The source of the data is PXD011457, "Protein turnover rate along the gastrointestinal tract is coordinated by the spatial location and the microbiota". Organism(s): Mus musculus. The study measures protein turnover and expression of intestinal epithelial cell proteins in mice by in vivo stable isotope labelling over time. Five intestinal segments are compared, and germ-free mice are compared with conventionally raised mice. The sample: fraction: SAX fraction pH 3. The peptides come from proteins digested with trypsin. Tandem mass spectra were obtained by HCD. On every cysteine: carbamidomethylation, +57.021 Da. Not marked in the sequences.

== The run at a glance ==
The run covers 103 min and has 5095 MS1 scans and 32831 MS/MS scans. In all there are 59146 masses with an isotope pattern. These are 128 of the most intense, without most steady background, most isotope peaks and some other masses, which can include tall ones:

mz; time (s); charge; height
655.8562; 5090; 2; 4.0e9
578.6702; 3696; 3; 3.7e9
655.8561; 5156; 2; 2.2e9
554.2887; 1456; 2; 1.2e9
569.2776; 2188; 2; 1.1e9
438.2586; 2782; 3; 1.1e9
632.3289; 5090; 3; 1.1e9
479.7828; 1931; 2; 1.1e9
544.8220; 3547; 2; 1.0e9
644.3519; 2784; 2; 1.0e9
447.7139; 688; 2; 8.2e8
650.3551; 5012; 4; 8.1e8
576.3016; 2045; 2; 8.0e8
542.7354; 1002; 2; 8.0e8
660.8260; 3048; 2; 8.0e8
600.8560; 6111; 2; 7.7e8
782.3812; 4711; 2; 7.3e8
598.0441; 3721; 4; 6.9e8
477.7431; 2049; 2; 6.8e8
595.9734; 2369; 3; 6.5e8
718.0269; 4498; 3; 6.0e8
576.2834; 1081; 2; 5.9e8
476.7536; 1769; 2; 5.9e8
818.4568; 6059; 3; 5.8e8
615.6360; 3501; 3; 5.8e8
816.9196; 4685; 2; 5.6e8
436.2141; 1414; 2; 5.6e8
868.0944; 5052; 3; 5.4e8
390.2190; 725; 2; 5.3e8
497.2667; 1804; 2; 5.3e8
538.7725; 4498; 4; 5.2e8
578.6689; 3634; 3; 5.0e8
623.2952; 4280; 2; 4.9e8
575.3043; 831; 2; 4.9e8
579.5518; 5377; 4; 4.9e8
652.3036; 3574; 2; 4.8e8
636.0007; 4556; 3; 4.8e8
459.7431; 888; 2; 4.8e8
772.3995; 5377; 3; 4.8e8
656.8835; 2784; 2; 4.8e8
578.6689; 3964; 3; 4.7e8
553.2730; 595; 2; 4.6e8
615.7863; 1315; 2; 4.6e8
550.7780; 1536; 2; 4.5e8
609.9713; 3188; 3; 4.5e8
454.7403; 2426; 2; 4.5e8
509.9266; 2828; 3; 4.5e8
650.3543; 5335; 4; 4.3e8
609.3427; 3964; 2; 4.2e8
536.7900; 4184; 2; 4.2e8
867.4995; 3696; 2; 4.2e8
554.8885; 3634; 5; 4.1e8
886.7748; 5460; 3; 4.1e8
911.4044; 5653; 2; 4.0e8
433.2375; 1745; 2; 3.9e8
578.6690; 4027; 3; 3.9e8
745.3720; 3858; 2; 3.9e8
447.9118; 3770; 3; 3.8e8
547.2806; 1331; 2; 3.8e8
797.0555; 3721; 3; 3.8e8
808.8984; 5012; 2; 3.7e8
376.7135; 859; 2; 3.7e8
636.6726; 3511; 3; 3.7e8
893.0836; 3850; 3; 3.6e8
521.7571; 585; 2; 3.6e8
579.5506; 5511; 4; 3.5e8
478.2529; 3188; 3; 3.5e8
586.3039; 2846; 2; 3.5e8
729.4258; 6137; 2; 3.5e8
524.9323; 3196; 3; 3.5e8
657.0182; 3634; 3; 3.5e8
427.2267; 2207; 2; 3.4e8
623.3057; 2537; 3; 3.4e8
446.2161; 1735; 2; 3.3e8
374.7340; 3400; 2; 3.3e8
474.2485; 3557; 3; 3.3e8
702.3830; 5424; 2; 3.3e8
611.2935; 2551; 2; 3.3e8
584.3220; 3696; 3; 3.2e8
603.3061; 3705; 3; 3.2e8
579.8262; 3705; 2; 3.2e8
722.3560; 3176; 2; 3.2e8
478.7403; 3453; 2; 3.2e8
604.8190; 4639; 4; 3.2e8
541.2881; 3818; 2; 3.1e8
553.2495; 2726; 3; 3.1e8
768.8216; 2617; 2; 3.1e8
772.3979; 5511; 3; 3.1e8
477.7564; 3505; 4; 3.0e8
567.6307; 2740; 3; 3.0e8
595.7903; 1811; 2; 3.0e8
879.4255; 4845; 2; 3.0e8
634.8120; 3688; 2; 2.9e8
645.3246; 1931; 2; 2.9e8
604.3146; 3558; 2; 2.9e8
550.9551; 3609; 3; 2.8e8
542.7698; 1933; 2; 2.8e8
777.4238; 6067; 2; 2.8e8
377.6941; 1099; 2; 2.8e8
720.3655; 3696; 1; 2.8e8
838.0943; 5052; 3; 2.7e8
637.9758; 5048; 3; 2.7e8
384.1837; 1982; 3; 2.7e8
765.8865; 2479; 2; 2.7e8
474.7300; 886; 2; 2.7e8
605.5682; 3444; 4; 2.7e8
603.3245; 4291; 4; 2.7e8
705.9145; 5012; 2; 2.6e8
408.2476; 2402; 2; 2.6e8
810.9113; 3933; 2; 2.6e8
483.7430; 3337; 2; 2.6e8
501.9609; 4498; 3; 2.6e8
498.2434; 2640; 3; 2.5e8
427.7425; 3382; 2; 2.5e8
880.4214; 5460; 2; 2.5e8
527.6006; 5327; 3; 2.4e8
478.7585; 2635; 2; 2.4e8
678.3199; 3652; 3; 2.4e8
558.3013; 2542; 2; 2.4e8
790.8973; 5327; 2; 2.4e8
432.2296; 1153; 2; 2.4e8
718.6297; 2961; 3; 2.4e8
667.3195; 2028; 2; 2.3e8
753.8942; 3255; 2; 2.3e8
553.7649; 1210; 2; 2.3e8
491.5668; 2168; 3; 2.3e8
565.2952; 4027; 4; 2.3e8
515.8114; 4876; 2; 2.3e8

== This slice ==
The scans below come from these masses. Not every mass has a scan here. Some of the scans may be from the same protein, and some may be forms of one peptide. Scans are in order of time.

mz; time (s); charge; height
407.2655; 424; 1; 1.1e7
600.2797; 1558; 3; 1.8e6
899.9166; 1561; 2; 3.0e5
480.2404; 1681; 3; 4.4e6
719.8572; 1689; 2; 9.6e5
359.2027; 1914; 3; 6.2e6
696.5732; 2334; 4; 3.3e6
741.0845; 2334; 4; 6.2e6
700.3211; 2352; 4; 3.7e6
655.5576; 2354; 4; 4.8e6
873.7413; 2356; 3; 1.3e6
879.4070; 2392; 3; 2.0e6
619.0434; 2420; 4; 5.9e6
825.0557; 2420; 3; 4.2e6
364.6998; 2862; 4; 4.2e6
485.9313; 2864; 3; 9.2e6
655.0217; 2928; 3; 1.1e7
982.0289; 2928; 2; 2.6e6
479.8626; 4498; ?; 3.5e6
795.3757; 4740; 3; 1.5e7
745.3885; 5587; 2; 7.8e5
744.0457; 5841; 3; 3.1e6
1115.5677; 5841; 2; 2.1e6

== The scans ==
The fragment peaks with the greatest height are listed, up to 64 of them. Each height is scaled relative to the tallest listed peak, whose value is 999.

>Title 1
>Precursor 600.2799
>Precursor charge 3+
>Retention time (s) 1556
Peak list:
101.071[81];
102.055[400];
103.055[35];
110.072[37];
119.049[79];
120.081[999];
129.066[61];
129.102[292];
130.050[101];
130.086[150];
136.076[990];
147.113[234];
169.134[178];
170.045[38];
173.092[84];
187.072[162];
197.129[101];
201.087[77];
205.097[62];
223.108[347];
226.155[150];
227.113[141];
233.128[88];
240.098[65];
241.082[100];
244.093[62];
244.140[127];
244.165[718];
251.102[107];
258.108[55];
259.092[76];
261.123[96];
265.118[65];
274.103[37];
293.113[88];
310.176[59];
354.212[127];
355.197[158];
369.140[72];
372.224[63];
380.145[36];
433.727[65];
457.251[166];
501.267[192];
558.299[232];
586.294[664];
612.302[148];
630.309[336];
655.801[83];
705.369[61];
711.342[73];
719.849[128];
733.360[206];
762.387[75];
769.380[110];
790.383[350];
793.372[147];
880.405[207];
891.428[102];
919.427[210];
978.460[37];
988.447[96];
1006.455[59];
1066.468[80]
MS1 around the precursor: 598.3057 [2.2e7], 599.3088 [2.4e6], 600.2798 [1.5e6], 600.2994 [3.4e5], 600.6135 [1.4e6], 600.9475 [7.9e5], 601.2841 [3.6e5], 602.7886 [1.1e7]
Putative IDs:
#1 SRVNEFGESYEEQPK (secure)
Annotated peaks:
147.113 y1
244.165 y2
372.224 y3
501.267 y4
630.309 y5
793.372 y6
880.405 y7
1066.468 y9
244.140 b2
457.251 b4
586.294 b5
733.360 b6
790.383 b7
919.427 b8
1006.455 b9
129.102 y1-H2O
130.086 y1-NH3
226.155 y2-H2O
354.212 y3-H2O
355.197 y3-NH3
612.302 y5-H2O
227.113 b2-NH3
988.447 b9-H2O
558.299 a5
705.369 a6
762.387 a7
891.428 a8
978.460 a9
187.072 int. GE
205.097 int. FG
223.108 int. SY-CO
240.098 int. EQ-H2O
241.082 int. EE-H2O
244.093 int. NE
251.102 int. SY
258.108 int. EQ
259.092 int. EE
265.118 int. YE-CO
274.103 int. GES
293.113 int. YE
380.145 int. ESY
101.071 immonium Q
102.055 immonium E
120.081 immonium F
136.076 immonium Y

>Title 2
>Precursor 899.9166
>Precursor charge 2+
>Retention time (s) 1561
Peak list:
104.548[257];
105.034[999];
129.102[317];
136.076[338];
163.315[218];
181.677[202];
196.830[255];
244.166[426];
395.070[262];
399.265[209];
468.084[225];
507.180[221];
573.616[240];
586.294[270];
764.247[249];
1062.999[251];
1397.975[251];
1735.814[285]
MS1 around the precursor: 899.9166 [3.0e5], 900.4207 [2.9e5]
Putative IDs:
#1 SRVNEFGESYEEQPK (uncertain)
Annotated peaks:
244.166 y2
586.294 b5
129.102 y1-H2O
136.076 immonium Y

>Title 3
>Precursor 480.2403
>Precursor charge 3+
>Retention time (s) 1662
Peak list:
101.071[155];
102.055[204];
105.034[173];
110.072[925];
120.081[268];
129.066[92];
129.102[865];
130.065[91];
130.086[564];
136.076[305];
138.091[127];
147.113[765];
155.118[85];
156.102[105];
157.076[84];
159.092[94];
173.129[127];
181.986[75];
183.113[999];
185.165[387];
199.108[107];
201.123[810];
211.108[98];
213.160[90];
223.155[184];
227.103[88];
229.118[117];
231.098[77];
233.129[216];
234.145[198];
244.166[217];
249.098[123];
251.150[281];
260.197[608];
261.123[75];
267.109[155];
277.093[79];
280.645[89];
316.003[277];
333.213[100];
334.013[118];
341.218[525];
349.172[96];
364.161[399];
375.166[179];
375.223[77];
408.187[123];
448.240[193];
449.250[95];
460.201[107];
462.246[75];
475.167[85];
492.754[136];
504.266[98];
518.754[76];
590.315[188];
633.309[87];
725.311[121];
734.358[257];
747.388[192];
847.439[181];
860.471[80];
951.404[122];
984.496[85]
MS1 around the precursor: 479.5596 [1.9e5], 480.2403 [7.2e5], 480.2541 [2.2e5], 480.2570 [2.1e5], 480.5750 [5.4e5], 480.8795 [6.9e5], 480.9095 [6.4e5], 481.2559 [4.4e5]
Putative IDs:
#1 EVPEHITEEDLK (secure)
Annotated peaks:
147.113 y1
260.197 y2
375.223 y3
504.266 y4
633.309 y5
734.358 y6
847.439 y7
984.496 y8
492.754 y8++
229.118 b2
129.102 y1-H2O
130.086 y1-NH3
211.108 b2-H2O
102.055 a1
201.123 a2
364.161 int. PEH
475.167 int. TEED
110.072 immonium H

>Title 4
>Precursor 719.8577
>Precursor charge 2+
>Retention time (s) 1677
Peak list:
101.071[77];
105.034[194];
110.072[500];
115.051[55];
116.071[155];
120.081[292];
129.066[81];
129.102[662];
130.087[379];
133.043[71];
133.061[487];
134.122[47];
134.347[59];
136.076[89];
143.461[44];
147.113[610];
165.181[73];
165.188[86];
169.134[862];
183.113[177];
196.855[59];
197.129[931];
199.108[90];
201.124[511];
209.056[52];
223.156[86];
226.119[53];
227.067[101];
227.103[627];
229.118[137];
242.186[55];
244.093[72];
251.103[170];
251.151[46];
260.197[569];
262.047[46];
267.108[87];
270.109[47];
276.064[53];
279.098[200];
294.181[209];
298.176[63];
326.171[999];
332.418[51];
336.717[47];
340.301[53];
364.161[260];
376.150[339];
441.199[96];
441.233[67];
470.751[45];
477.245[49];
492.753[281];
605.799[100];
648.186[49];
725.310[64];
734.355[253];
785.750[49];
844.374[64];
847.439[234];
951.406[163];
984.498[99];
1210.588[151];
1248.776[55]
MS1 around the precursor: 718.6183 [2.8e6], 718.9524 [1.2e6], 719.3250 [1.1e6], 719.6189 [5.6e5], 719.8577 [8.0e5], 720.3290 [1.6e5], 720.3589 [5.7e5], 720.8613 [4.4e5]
The same neutral mass as scan 3, in a different charge state and at about the same time. Shared peaks include that scan's b2, y1, y2, y6, y7, y8 and y8++.
Putative IDs:
#1 EVPEHITEEDLK (secure)
Annotated peaks:
147.113 y1
260.197 y2
734.355 y6
847.439 y7
984.498 y8
492.753 y8++
1210.588 y10
605.799 y10++
229.118 b2
326.171 b3
129.102 y1-H2O
130.087 y1-NH3
242.186 y2-H2O
201.124 a2
298.176 a3
364.161 int. PEH
477.245 int. PEHI
110.072 immonium H

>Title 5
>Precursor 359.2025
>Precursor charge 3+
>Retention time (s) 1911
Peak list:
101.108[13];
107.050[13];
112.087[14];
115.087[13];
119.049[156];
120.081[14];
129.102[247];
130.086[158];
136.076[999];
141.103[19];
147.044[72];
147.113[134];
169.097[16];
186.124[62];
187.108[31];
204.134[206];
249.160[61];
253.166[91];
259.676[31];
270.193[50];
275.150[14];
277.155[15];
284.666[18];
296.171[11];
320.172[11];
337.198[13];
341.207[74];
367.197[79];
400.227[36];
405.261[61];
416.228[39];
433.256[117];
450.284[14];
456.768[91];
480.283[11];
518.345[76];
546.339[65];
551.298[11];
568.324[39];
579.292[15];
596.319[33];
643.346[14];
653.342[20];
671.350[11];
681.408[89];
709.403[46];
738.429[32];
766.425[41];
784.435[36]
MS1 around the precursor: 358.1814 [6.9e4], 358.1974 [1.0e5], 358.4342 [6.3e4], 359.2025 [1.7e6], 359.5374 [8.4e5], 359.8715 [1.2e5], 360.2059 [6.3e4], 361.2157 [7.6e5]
Putative IDs:
#1 YLRYLYGK (secure)
Annotated peaks:
147.113 y1
204.134 y2
367.197 y3
480.283 y4
643.346 y5
400.227 y6++
456.768 y7++
277.155 b2
433.256 b3
596.319 b4
709.403 b5
129.102 y1-H2O
130.086 y1-NH3
186.124 y2-H2O
187.108 y2-NH3
416.228 b3-NH3
579.292 b4-NH3
249.160 a2
405.261 a3
568.324 a4
681.408 a5
270.193 int. LR
320.172 int. RY
546.339 int. LRYL
101.108 immonium K
112.087 immonium R-NH3
136.076 immonium Y

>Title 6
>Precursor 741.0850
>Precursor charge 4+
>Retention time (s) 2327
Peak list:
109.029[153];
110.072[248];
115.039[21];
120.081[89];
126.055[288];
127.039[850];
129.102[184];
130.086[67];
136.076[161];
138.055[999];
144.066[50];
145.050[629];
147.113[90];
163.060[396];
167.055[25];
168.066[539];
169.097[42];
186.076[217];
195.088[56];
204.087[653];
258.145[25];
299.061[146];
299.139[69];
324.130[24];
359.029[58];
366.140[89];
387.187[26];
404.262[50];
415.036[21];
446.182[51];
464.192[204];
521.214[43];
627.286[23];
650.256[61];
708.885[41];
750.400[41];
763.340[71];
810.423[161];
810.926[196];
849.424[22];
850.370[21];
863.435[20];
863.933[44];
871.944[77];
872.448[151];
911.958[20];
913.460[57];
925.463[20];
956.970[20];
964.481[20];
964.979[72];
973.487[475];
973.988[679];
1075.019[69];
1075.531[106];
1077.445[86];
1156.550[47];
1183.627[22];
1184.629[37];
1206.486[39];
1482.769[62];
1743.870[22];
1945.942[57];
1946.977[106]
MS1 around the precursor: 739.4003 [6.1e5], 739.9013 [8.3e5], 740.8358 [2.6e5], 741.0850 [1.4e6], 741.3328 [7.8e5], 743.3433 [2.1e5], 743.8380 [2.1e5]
Putative IDs:
#1 YYHGELSYLN(+1216.42)VTRK at M+2 (probable)
Annotated peaks:
147.113 y1
404.262 y3
708.885 y12++
464.192 b3
521.214 b4
650.256 b5
763.340 b6
850.370 b7
129.102 y1-H2O
130.086 y1-NH3
446.182 b3-H2O
299.139 a2
138.055 HexNAc fragment
144.066 HexNAc fragment
168.066 HexNAc-2H2O
186.076 HexNAc-H2O
204.087 HexNAc
366.140 HexHexNAc
871.944 Y0++
973.487 Y1++
1075.019 Y2++
195.088 int. HG
324.130 int. HGE
387.187 int. GELS
110.072 immonium H
136.076 immonium Y
872.448 Y0++ isotope
973.988 Y1++ isotope

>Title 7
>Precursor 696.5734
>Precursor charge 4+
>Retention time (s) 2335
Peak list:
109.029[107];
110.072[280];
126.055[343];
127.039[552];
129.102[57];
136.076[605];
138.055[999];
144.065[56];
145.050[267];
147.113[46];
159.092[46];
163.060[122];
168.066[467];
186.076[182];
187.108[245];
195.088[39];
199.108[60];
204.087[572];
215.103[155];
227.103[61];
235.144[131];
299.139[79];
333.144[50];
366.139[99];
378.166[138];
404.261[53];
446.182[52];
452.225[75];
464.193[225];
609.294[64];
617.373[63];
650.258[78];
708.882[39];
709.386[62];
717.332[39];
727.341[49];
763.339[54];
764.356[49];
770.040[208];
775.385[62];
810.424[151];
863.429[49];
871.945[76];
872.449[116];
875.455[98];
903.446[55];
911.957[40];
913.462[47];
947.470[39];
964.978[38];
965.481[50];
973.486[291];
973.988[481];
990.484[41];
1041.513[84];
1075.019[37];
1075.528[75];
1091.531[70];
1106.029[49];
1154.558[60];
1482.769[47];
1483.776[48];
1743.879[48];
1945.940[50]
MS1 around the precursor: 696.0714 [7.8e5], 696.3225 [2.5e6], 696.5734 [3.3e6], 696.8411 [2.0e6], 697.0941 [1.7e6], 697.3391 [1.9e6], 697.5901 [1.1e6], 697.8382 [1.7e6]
Putative IDs:
#1 YYHGELSYLNVTRK carrying about 1038 Da of N-glycan of unsettled composition, taking the precursor as the M+2 isotope peak (probable)
Annotated peaks:
147.113 y1
404.261 y3
617.373 y5
708.882 y12++
464.193 b3
650.258 b5
763.339 b6
129.102 y1-H2O
446.182 b3-H2O
299.139 a2
138.055 HexNAc fragment
144.065 HexNAc fragment
168.066 HexNAc-2H2O
186.076 HexNAc-H2O
204.087 HexNAc
366.139 HexHexNAc
871.945 Y0++
973.486 Y1++
1075.019 Y2++
195.088 int. HG
110.072 immonium H
136.076 immonium Y
709.386 y12++ isotope
872.449 Y0++ isotope
973.988 Y1++ isotope
1075.528 Y2++ isotope

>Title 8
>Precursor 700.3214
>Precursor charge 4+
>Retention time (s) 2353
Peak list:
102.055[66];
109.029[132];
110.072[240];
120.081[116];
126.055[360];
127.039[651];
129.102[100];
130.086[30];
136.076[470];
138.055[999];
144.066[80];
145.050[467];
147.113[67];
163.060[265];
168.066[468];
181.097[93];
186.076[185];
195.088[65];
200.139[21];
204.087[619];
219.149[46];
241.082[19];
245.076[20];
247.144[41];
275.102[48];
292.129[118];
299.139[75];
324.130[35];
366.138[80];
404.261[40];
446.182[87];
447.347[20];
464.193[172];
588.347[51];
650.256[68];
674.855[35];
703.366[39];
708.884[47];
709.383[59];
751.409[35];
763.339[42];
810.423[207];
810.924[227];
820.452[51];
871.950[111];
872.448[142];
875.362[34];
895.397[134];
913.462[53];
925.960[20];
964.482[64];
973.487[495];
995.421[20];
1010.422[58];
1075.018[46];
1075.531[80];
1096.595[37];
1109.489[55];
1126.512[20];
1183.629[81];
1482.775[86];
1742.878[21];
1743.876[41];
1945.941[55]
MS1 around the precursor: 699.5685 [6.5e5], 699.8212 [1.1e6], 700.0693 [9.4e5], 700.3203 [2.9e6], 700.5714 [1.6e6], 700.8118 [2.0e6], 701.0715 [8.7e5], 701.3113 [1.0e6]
Putative IDs:
#1 YYHGELSYLN(+1054.37)VTRK at M+1 (probable)
Annotated peaks:
147.113 y1
404.261 y3
708.884 y12++
464.193 b3
650.256 b5
763.339 b6
1126.512 b9
129.102 y1-H2O
130.086 y1-NH3
446.182 b3-H2O
995.421 b8-H2O
299.139 a2
138.055 HexNAc fragment
144.066 HexNAc fragment
168.066 HexNAc-2H2O
186.076 HexNAc-H2O
204.087 HexNAc
366.138 HexHexNAc
871.950 Y0++
973.487 Y1++
1075.018 Y2++
1742.878 Y0
195.088 int. HG
324.130 int. HGE
102.055 immonium E
110.072 immonium H
136.076 immonium Y
709.383 y12++ isotope
872.448 Y0++ isotope
1743.876 Y0 isotope

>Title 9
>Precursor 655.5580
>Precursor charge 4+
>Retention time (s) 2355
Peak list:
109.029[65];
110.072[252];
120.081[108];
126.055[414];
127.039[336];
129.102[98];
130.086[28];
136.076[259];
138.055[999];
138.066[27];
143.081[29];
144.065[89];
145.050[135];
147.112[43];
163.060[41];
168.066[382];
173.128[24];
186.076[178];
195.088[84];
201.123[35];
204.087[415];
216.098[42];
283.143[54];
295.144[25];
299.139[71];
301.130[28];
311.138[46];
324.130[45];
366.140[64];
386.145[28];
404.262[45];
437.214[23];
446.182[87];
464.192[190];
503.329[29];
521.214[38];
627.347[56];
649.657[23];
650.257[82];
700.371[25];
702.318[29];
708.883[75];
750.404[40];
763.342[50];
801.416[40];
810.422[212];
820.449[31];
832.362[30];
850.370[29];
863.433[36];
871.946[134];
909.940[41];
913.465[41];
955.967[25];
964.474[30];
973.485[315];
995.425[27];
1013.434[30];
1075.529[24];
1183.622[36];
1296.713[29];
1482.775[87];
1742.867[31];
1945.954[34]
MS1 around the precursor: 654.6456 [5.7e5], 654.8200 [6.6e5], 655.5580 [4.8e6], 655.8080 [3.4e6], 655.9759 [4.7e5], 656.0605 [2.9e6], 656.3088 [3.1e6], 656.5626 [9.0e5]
Putative IDs:
#1 YYHGELSYLNVTRK with an N-glycan of about 876 Da, composition not settled (probable)
Annotated peaks:
147.112 y1
404.262 y3
503.329 y4
708.883 y12++
464.192 b3
521.214 b4
650.257 b5
763.342 b6
850.370 b7
1013.434 b8
129.102 y1-H2O
130.086 y1-NH3
700.371 y12-NH3++
446.182 b3-H2O
832.362 b7-H2O
995.425 b8-H2O
299.139 a2
138.055 HexNAc fragment
144.065 HexNAc fragment
168.066 HexNAc-2H2O
186.076 HexNAc-H2O
204.087 HexNAc
366.140 HexHexNAc
871.946 Y0++
973.485 Y1++
1945.954 Y1
173.128 int. LS-CO
195.088 int. HG
201.123 int. LS
301.130 int. YH
324.130 int. HGE
437.214 int. HGEL
110.072 immonium H
136.076 immonium Y

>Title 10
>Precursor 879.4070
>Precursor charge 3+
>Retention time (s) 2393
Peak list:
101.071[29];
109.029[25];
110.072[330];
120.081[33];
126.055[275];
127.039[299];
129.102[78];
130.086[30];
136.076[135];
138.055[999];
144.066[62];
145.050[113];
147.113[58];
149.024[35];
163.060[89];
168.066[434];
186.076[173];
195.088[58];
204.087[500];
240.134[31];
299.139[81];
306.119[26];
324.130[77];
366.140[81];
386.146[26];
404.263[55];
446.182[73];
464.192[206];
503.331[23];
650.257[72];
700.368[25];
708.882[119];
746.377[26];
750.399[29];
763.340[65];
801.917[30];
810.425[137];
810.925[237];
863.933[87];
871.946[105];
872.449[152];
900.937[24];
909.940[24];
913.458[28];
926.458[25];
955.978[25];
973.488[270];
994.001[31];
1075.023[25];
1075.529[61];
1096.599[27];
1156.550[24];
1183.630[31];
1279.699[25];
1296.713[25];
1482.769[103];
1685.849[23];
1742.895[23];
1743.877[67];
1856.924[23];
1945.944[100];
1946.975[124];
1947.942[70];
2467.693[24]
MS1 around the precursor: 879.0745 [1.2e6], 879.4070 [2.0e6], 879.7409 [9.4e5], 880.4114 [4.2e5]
Putative IDs:
#1 YYHGELSYLN(+892.32)VTRK at M+1 (probable)
Annotated peaks:
147.113 y1
404.263 y3
503.331 y4
1279.699 y11
708.882 y12++
464.192 b3
650.257 b5
763.340 b6
129.102 y1-H2O
130.086 y1-NH3
700.368 y12-NH3++
446.182 b3-H2O
299.139 a2
138.055 HexNAc fragment
144.066 HexNAc fragment
168.066 HexNAc-2H2O
186.076 HexNAc-H2O
204.087 HexNAc
366.140 HexHexNAc
871.946 Y0++
973.488 Y1++
1075.023 Y2++
1742.895 Y0
195.088 int. HG
306.119 int. HGE-H2O
324.130 int. HGE
110.072 immonium H
136.076 immonium Y
872.449 Y0++ isotope
1075.529 Y2++ isotope

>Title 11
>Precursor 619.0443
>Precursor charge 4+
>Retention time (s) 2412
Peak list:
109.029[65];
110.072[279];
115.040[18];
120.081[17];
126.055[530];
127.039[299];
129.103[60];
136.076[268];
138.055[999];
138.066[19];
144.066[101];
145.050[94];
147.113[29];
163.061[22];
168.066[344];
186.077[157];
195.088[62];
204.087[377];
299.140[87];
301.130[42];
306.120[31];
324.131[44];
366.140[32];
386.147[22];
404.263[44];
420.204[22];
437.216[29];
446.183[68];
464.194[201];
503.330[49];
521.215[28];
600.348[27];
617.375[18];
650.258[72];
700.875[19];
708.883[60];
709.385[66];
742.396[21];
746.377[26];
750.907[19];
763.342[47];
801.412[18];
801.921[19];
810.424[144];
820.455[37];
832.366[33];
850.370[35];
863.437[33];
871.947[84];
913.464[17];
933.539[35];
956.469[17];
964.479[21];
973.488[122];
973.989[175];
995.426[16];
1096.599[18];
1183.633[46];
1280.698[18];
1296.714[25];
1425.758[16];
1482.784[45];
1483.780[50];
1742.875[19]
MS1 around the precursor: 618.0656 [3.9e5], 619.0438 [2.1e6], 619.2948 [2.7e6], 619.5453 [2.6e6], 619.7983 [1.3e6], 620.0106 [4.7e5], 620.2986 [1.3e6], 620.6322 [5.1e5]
Putative IDs:
#1 YYHGELSYLN(+730.26)VTRK (probable)
Annotated peaks:
147.113 y1
404.263 y3
503.330 y4
617.375 y5
708.883 y12++
464.194 b3
521.215 b4
650.258 b5
763.342 b6
850.370 b7
129.103 y1-H2O
600.348 y5-NH3
446.183 b3-H2O
832.366 b7-H2O
995.426 b8-H2O
299.140 a2
138.055 HexNAc fragment
144.066 HexNAc fragment
168.066 HexNAc-2H2O
186.077 HexNAc-H2O
204.087 HexNAc
366.140 HexHexNAc
871.947 Y0++
973.488 Y1++
1742.875 Y0
195.088 int. HG
301.130 int. YH
306.120 int. HGE-H2O
324.131 int. HGE
437.216 int. HGEL
110.072 immonium H
136.076 immonium Y
709.385 y12++ isotope
973.989 Y1++ isotope

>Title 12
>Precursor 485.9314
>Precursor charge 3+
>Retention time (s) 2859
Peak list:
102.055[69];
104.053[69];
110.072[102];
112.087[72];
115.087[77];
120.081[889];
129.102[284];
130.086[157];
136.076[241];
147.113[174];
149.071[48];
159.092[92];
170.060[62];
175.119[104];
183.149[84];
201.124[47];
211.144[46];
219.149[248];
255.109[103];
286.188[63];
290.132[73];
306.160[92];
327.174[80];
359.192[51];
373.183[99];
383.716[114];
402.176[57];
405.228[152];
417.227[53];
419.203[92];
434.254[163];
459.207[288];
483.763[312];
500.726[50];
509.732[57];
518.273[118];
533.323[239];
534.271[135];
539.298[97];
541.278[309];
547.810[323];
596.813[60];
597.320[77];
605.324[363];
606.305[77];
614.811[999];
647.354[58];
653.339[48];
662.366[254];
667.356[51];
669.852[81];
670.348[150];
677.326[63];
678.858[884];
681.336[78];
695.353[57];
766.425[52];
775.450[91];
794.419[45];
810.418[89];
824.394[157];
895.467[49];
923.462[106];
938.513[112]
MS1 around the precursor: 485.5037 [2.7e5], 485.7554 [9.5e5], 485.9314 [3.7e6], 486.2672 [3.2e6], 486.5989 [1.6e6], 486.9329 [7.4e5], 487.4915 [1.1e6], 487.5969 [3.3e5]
Putative IDs:
#1 VFDRYLEVMRK (secure)
Annotated peaks:
147.113 y1
434.254 y3
533.323 y4
662.366 y5
775.450 y6
938.513 y7
547.810 y8++
605.324 y9++
678.858 y10++
518.273 b4
681.336 b5
794.419 b6
923.462 b7
129.102 y1-H2O
130.086 y1-NH3
286.188 y2-NH3
417.227 y3-NH3
539.298 y8-NH3++
596.813 y9-NH3++
669.852 y10-H2O++
670.348 y10-NH3++
219.149 a2
653.339 a5
766.425 a6
895.467 a7
419.203 int. FDR
102.055 immonium E
104.053 immonium M
112.087 immonium R-NH3
120.081 immonium F
136.076 immonium Y
597.320 y9-NH3++ isotope

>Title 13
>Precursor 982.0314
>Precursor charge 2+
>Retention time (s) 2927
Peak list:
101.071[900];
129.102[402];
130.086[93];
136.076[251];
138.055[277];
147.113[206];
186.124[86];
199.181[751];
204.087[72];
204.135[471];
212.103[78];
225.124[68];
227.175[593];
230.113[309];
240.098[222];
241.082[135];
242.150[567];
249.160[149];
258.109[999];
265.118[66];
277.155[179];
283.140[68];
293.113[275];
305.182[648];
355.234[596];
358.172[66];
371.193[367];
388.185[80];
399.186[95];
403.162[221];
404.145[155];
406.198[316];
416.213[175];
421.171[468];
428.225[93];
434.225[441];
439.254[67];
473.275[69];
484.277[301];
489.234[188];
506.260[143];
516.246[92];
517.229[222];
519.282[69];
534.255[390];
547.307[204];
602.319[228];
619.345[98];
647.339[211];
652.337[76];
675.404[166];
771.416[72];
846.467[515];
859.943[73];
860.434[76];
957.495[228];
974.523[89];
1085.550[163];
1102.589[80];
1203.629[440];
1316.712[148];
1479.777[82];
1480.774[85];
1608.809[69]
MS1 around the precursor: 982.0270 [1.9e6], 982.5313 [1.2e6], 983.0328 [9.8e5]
Putative IDs:
#1 ILQEYITQQGNKLETGK (secure)
Annotated peaks:
147.113 y1
204.135 y2
305.182 y3
434.225 y4
547.307 y5
675.404 y6
846.467 y8
974.523 y9
1102.589 y10
1203.629 y11
602.319 y11++
1316.712 y12
1479.777 y13
1608.809 y14
227.175 b2
355.234 b3
484.277 b4
647.339 b5
129.102 y1-H2O
130.086 y1-NH3
186.124 y2-H2O
416.213 y4-H2O
957.495 y9-NH3
1085.550 y10-NH3
859.943 y15-H2O++
860.434 y15-NH3++
199.181 a2
619.345 a5
212.103 int. TQ-H2O
230.113 int. TQ
240.098 int. QE-H2O
242.150 int. LQ
249.160 int. YI-CO
258.109 int. QE
265.118 int. EY-CO
277.155 int. YI
293.113 int. EY
358.172 int. TQQ
371.193 int. LQE
388.185 int. EYI-H2O
403.162 int. QEY-H2O
406.198 int. EYI
421.171 int. QEY
428.225 int. QGNK
506.260 int. YITQ
534.255 int. LQEY
101.071 immonium Q
136.076 immonium Y
1480.774 y13 isotope

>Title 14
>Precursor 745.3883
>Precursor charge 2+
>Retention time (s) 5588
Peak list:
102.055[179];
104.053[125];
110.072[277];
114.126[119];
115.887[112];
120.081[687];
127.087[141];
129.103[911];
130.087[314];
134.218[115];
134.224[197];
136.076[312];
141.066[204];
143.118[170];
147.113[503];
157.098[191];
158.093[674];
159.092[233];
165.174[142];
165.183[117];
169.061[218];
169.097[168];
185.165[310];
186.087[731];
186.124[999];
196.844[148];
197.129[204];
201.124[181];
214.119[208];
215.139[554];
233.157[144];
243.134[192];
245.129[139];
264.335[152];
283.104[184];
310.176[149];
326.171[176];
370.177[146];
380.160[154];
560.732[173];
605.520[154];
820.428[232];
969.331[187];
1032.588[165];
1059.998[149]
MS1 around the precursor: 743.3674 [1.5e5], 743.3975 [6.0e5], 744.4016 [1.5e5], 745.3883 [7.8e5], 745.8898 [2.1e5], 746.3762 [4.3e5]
Putative IDs:
#1 NANASLVYSFLYK (favoured)
Annotated peaks:
147.113 y1
310.176 y2
820.428 y6
1032.588 y8
186.087 b2
129.103 y1-H2O
130.087 y1-NH3
169.061 b2-NH3
283.104 b3-NH3
158.093 a2
120.081 immonium F
136.076 immonium Y

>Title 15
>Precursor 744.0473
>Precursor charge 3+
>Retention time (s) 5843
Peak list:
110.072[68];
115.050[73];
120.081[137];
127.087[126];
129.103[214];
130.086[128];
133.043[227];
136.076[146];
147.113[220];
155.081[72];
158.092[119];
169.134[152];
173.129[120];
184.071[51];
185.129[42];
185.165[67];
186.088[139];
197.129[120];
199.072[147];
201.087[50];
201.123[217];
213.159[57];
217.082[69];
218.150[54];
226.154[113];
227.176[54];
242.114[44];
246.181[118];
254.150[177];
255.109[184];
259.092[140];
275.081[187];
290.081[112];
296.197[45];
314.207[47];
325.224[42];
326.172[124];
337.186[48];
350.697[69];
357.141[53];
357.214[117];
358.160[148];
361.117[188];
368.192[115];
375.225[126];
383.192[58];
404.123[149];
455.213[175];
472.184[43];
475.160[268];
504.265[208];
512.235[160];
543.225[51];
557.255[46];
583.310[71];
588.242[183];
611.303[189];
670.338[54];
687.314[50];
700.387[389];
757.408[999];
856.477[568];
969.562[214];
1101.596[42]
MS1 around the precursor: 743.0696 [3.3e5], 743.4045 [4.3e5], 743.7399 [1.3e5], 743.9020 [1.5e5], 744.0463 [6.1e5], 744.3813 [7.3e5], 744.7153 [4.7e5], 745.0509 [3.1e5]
Putative IDs:
#1 GGCEAIVDTGTSLLVGPVEEVK (secure)
Annotated peaks:
147.113 y1
246.181 y2
375.225 y3
504.265 y4
700.387 y6
350.697 y6++
757.408 y7
856.477 y8
969.562 y9
115.050 b2
275.081 b3
404.123 b4
475.160 b5
588.242 b6
687.314 b7
129.103 y1-H2O
130.086 y1-NH3
357.214 y3-H2O
127.087 int. GP-CO
155.081 int. GP
169.134 int. PV-CO
173.129 int. SL-CO
185.129 int. AI
185.165 int. IV-CO
197.129 int. PV
199.072 int. DT-H2O
201.087 int. EA
201.123 int. SL
213.159 int. IV
217.082 int. DT
227.176 int. LL
254.150 int. VGP
259.092 int. EE
290.081 int. CE
296.197 int. SLL-H2O
314.207 int. SLL
326.172 int. PVE
358.160 int. VEE
361.117 int. CEA
383.192 int. GPVE
455.213 int. PVEE
133.043 immonium C(cam)

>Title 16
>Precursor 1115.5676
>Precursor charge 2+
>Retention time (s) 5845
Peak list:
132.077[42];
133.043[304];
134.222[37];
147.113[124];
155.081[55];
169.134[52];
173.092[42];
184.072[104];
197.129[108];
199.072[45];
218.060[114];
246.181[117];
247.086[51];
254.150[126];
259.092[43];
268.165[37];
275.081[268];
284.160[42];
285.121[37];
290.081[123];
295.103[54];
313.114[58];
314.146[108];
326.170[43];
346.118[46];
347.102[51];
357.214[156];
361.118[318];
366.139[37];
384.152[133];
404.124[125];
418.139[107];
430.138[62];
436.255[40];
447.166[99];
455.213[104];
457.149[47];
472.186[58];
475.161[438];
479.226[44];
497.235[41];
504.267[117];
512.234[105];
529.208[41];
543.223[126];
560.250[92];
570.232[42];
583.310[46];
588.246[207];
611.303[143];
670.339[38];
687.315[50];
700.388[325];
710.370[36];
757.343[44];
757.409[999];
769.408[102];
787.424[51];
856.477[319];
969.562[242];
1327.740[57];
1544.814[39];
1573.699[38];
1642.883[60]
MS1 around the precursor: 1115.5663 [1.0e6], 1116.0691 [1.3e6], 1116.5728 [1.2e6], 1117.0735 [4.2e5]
Same neutral mass as scan 15, at another charge and at about the same time. Recurring here: that scan's b7, y1, y2, y4, y6, y7, y8 and y9.
Putative IDs:
#1 GGCEAIVDTGTSLLVGPVEEVK (secure)
Annotated peaks:
147.113 y1
246.181 y2
504.267 y4
700.388 y6
757.409 y7
856.477 y8
969.562 y9
1327.740 y13
1642.883 y16
275.081 b3
404.124 b4
475.161 b5
588.246 b6
687.315 b7
357.214 y3-H2O
457.149 b5-H2O
570.232 b6-H2O
247.086 a3
447.166 a5
560.250 a6
155.081 int. GP
169.134 int. PV-CO
197.129 int. PV
218.060 int. GC
254.150 int. VGP
259.092 int. EE
290.081 int. CE
326.170 int. PVE
347.102 int. GCE
361.118 int. CEA
418.139 int. GCEA
455.213 int. PVEE
133.043 immonium C(cam)

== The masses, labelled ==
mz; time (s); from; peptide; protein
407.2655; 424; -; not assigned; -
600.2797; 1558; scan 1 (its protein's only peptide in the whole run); SRVNEFGESYEEQPK; Clptm1l (rests on one peptide)
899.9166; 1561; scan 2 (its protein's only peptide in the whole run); SRVNEFGESYEEQPK (uncertain); Clptm1l, if the peptide is right (rests on one peptide)
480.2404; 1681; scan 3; EVPEHITEEDLK; Trmt10c
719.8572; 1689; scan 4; EVPEHITEEDLK; Trmt10c
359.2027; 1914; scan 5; YLRYLYGK; Trmt10c
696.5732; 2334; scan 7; YYHGELSYLNVTRK, glycosylated (about 1038 Da of glycan, composition uncertain), taking the precursor as the M+2 isotope peak; Ctsd
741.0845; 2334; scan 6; YYHGELSYLN(+1216.42)VTRK at M+2; Ctsd
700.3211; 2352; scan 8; YYHGELSYLN(+1054.37)VTRK at M+1; Ctsd
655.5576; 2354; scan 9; YYHGELSYLNVTRK plus an N-glycan near 876 Da; its composition is open; Ctsd
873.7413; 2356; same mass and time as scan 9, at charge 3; YYHGELSYLNVTRK carrying about 876 Da of N-glycan of unsettled composition; Ctsd
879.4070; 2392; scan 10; YYHGELSYLN(+892.32)VTRK at M+1; Ctsd
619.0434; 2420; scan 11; YYHGELSYLN(+730.26)VTRK; Ctsd
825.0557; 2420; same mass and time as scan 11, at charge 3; YYHGELSYLN(+730.26)VTRK; Ctsd
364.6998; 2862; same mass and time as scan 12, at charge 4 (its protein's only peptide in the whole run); VFDRYLEVMRK; Ptpa (rests on one peptide)
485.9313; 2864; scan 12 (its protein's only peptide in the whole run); VFDRYLEVMRK; Ptpa (rests on one peptide)
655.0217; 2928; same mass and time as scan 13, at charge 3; ILQEYITQQGNKLETGK; Ap1m2
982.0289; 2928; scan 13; ILQEYITQQGNKLETGK; Ap1m2
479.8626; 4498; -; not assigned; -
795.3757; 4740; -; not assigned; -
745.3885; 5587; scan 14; NANASLVYSFLYK (uncertain); Ap1m2, if the peptide is right
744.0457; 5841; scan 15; GGCEAIVDTGTSLLVGPVEEVK; Ctsd
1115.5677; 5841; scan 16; GGCEAIVDTGTSLLVGPVEEVK; Ctsd

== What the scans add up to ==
- Scans 3, 4 and 5: 2 peptides of tRNA methyltransferase 10 homolog C (Trmt10c, Q3UFY8). These scans cover residues 102-113 and 127-134 of its 414 residues.
- Scans 6, 7, 8, 9, 10, 11, 15 and 16: 2 peptides of Cathepsin D (Ctsd, P18242). These scans cover residues 252-265 and 286-307 of its 410 residues.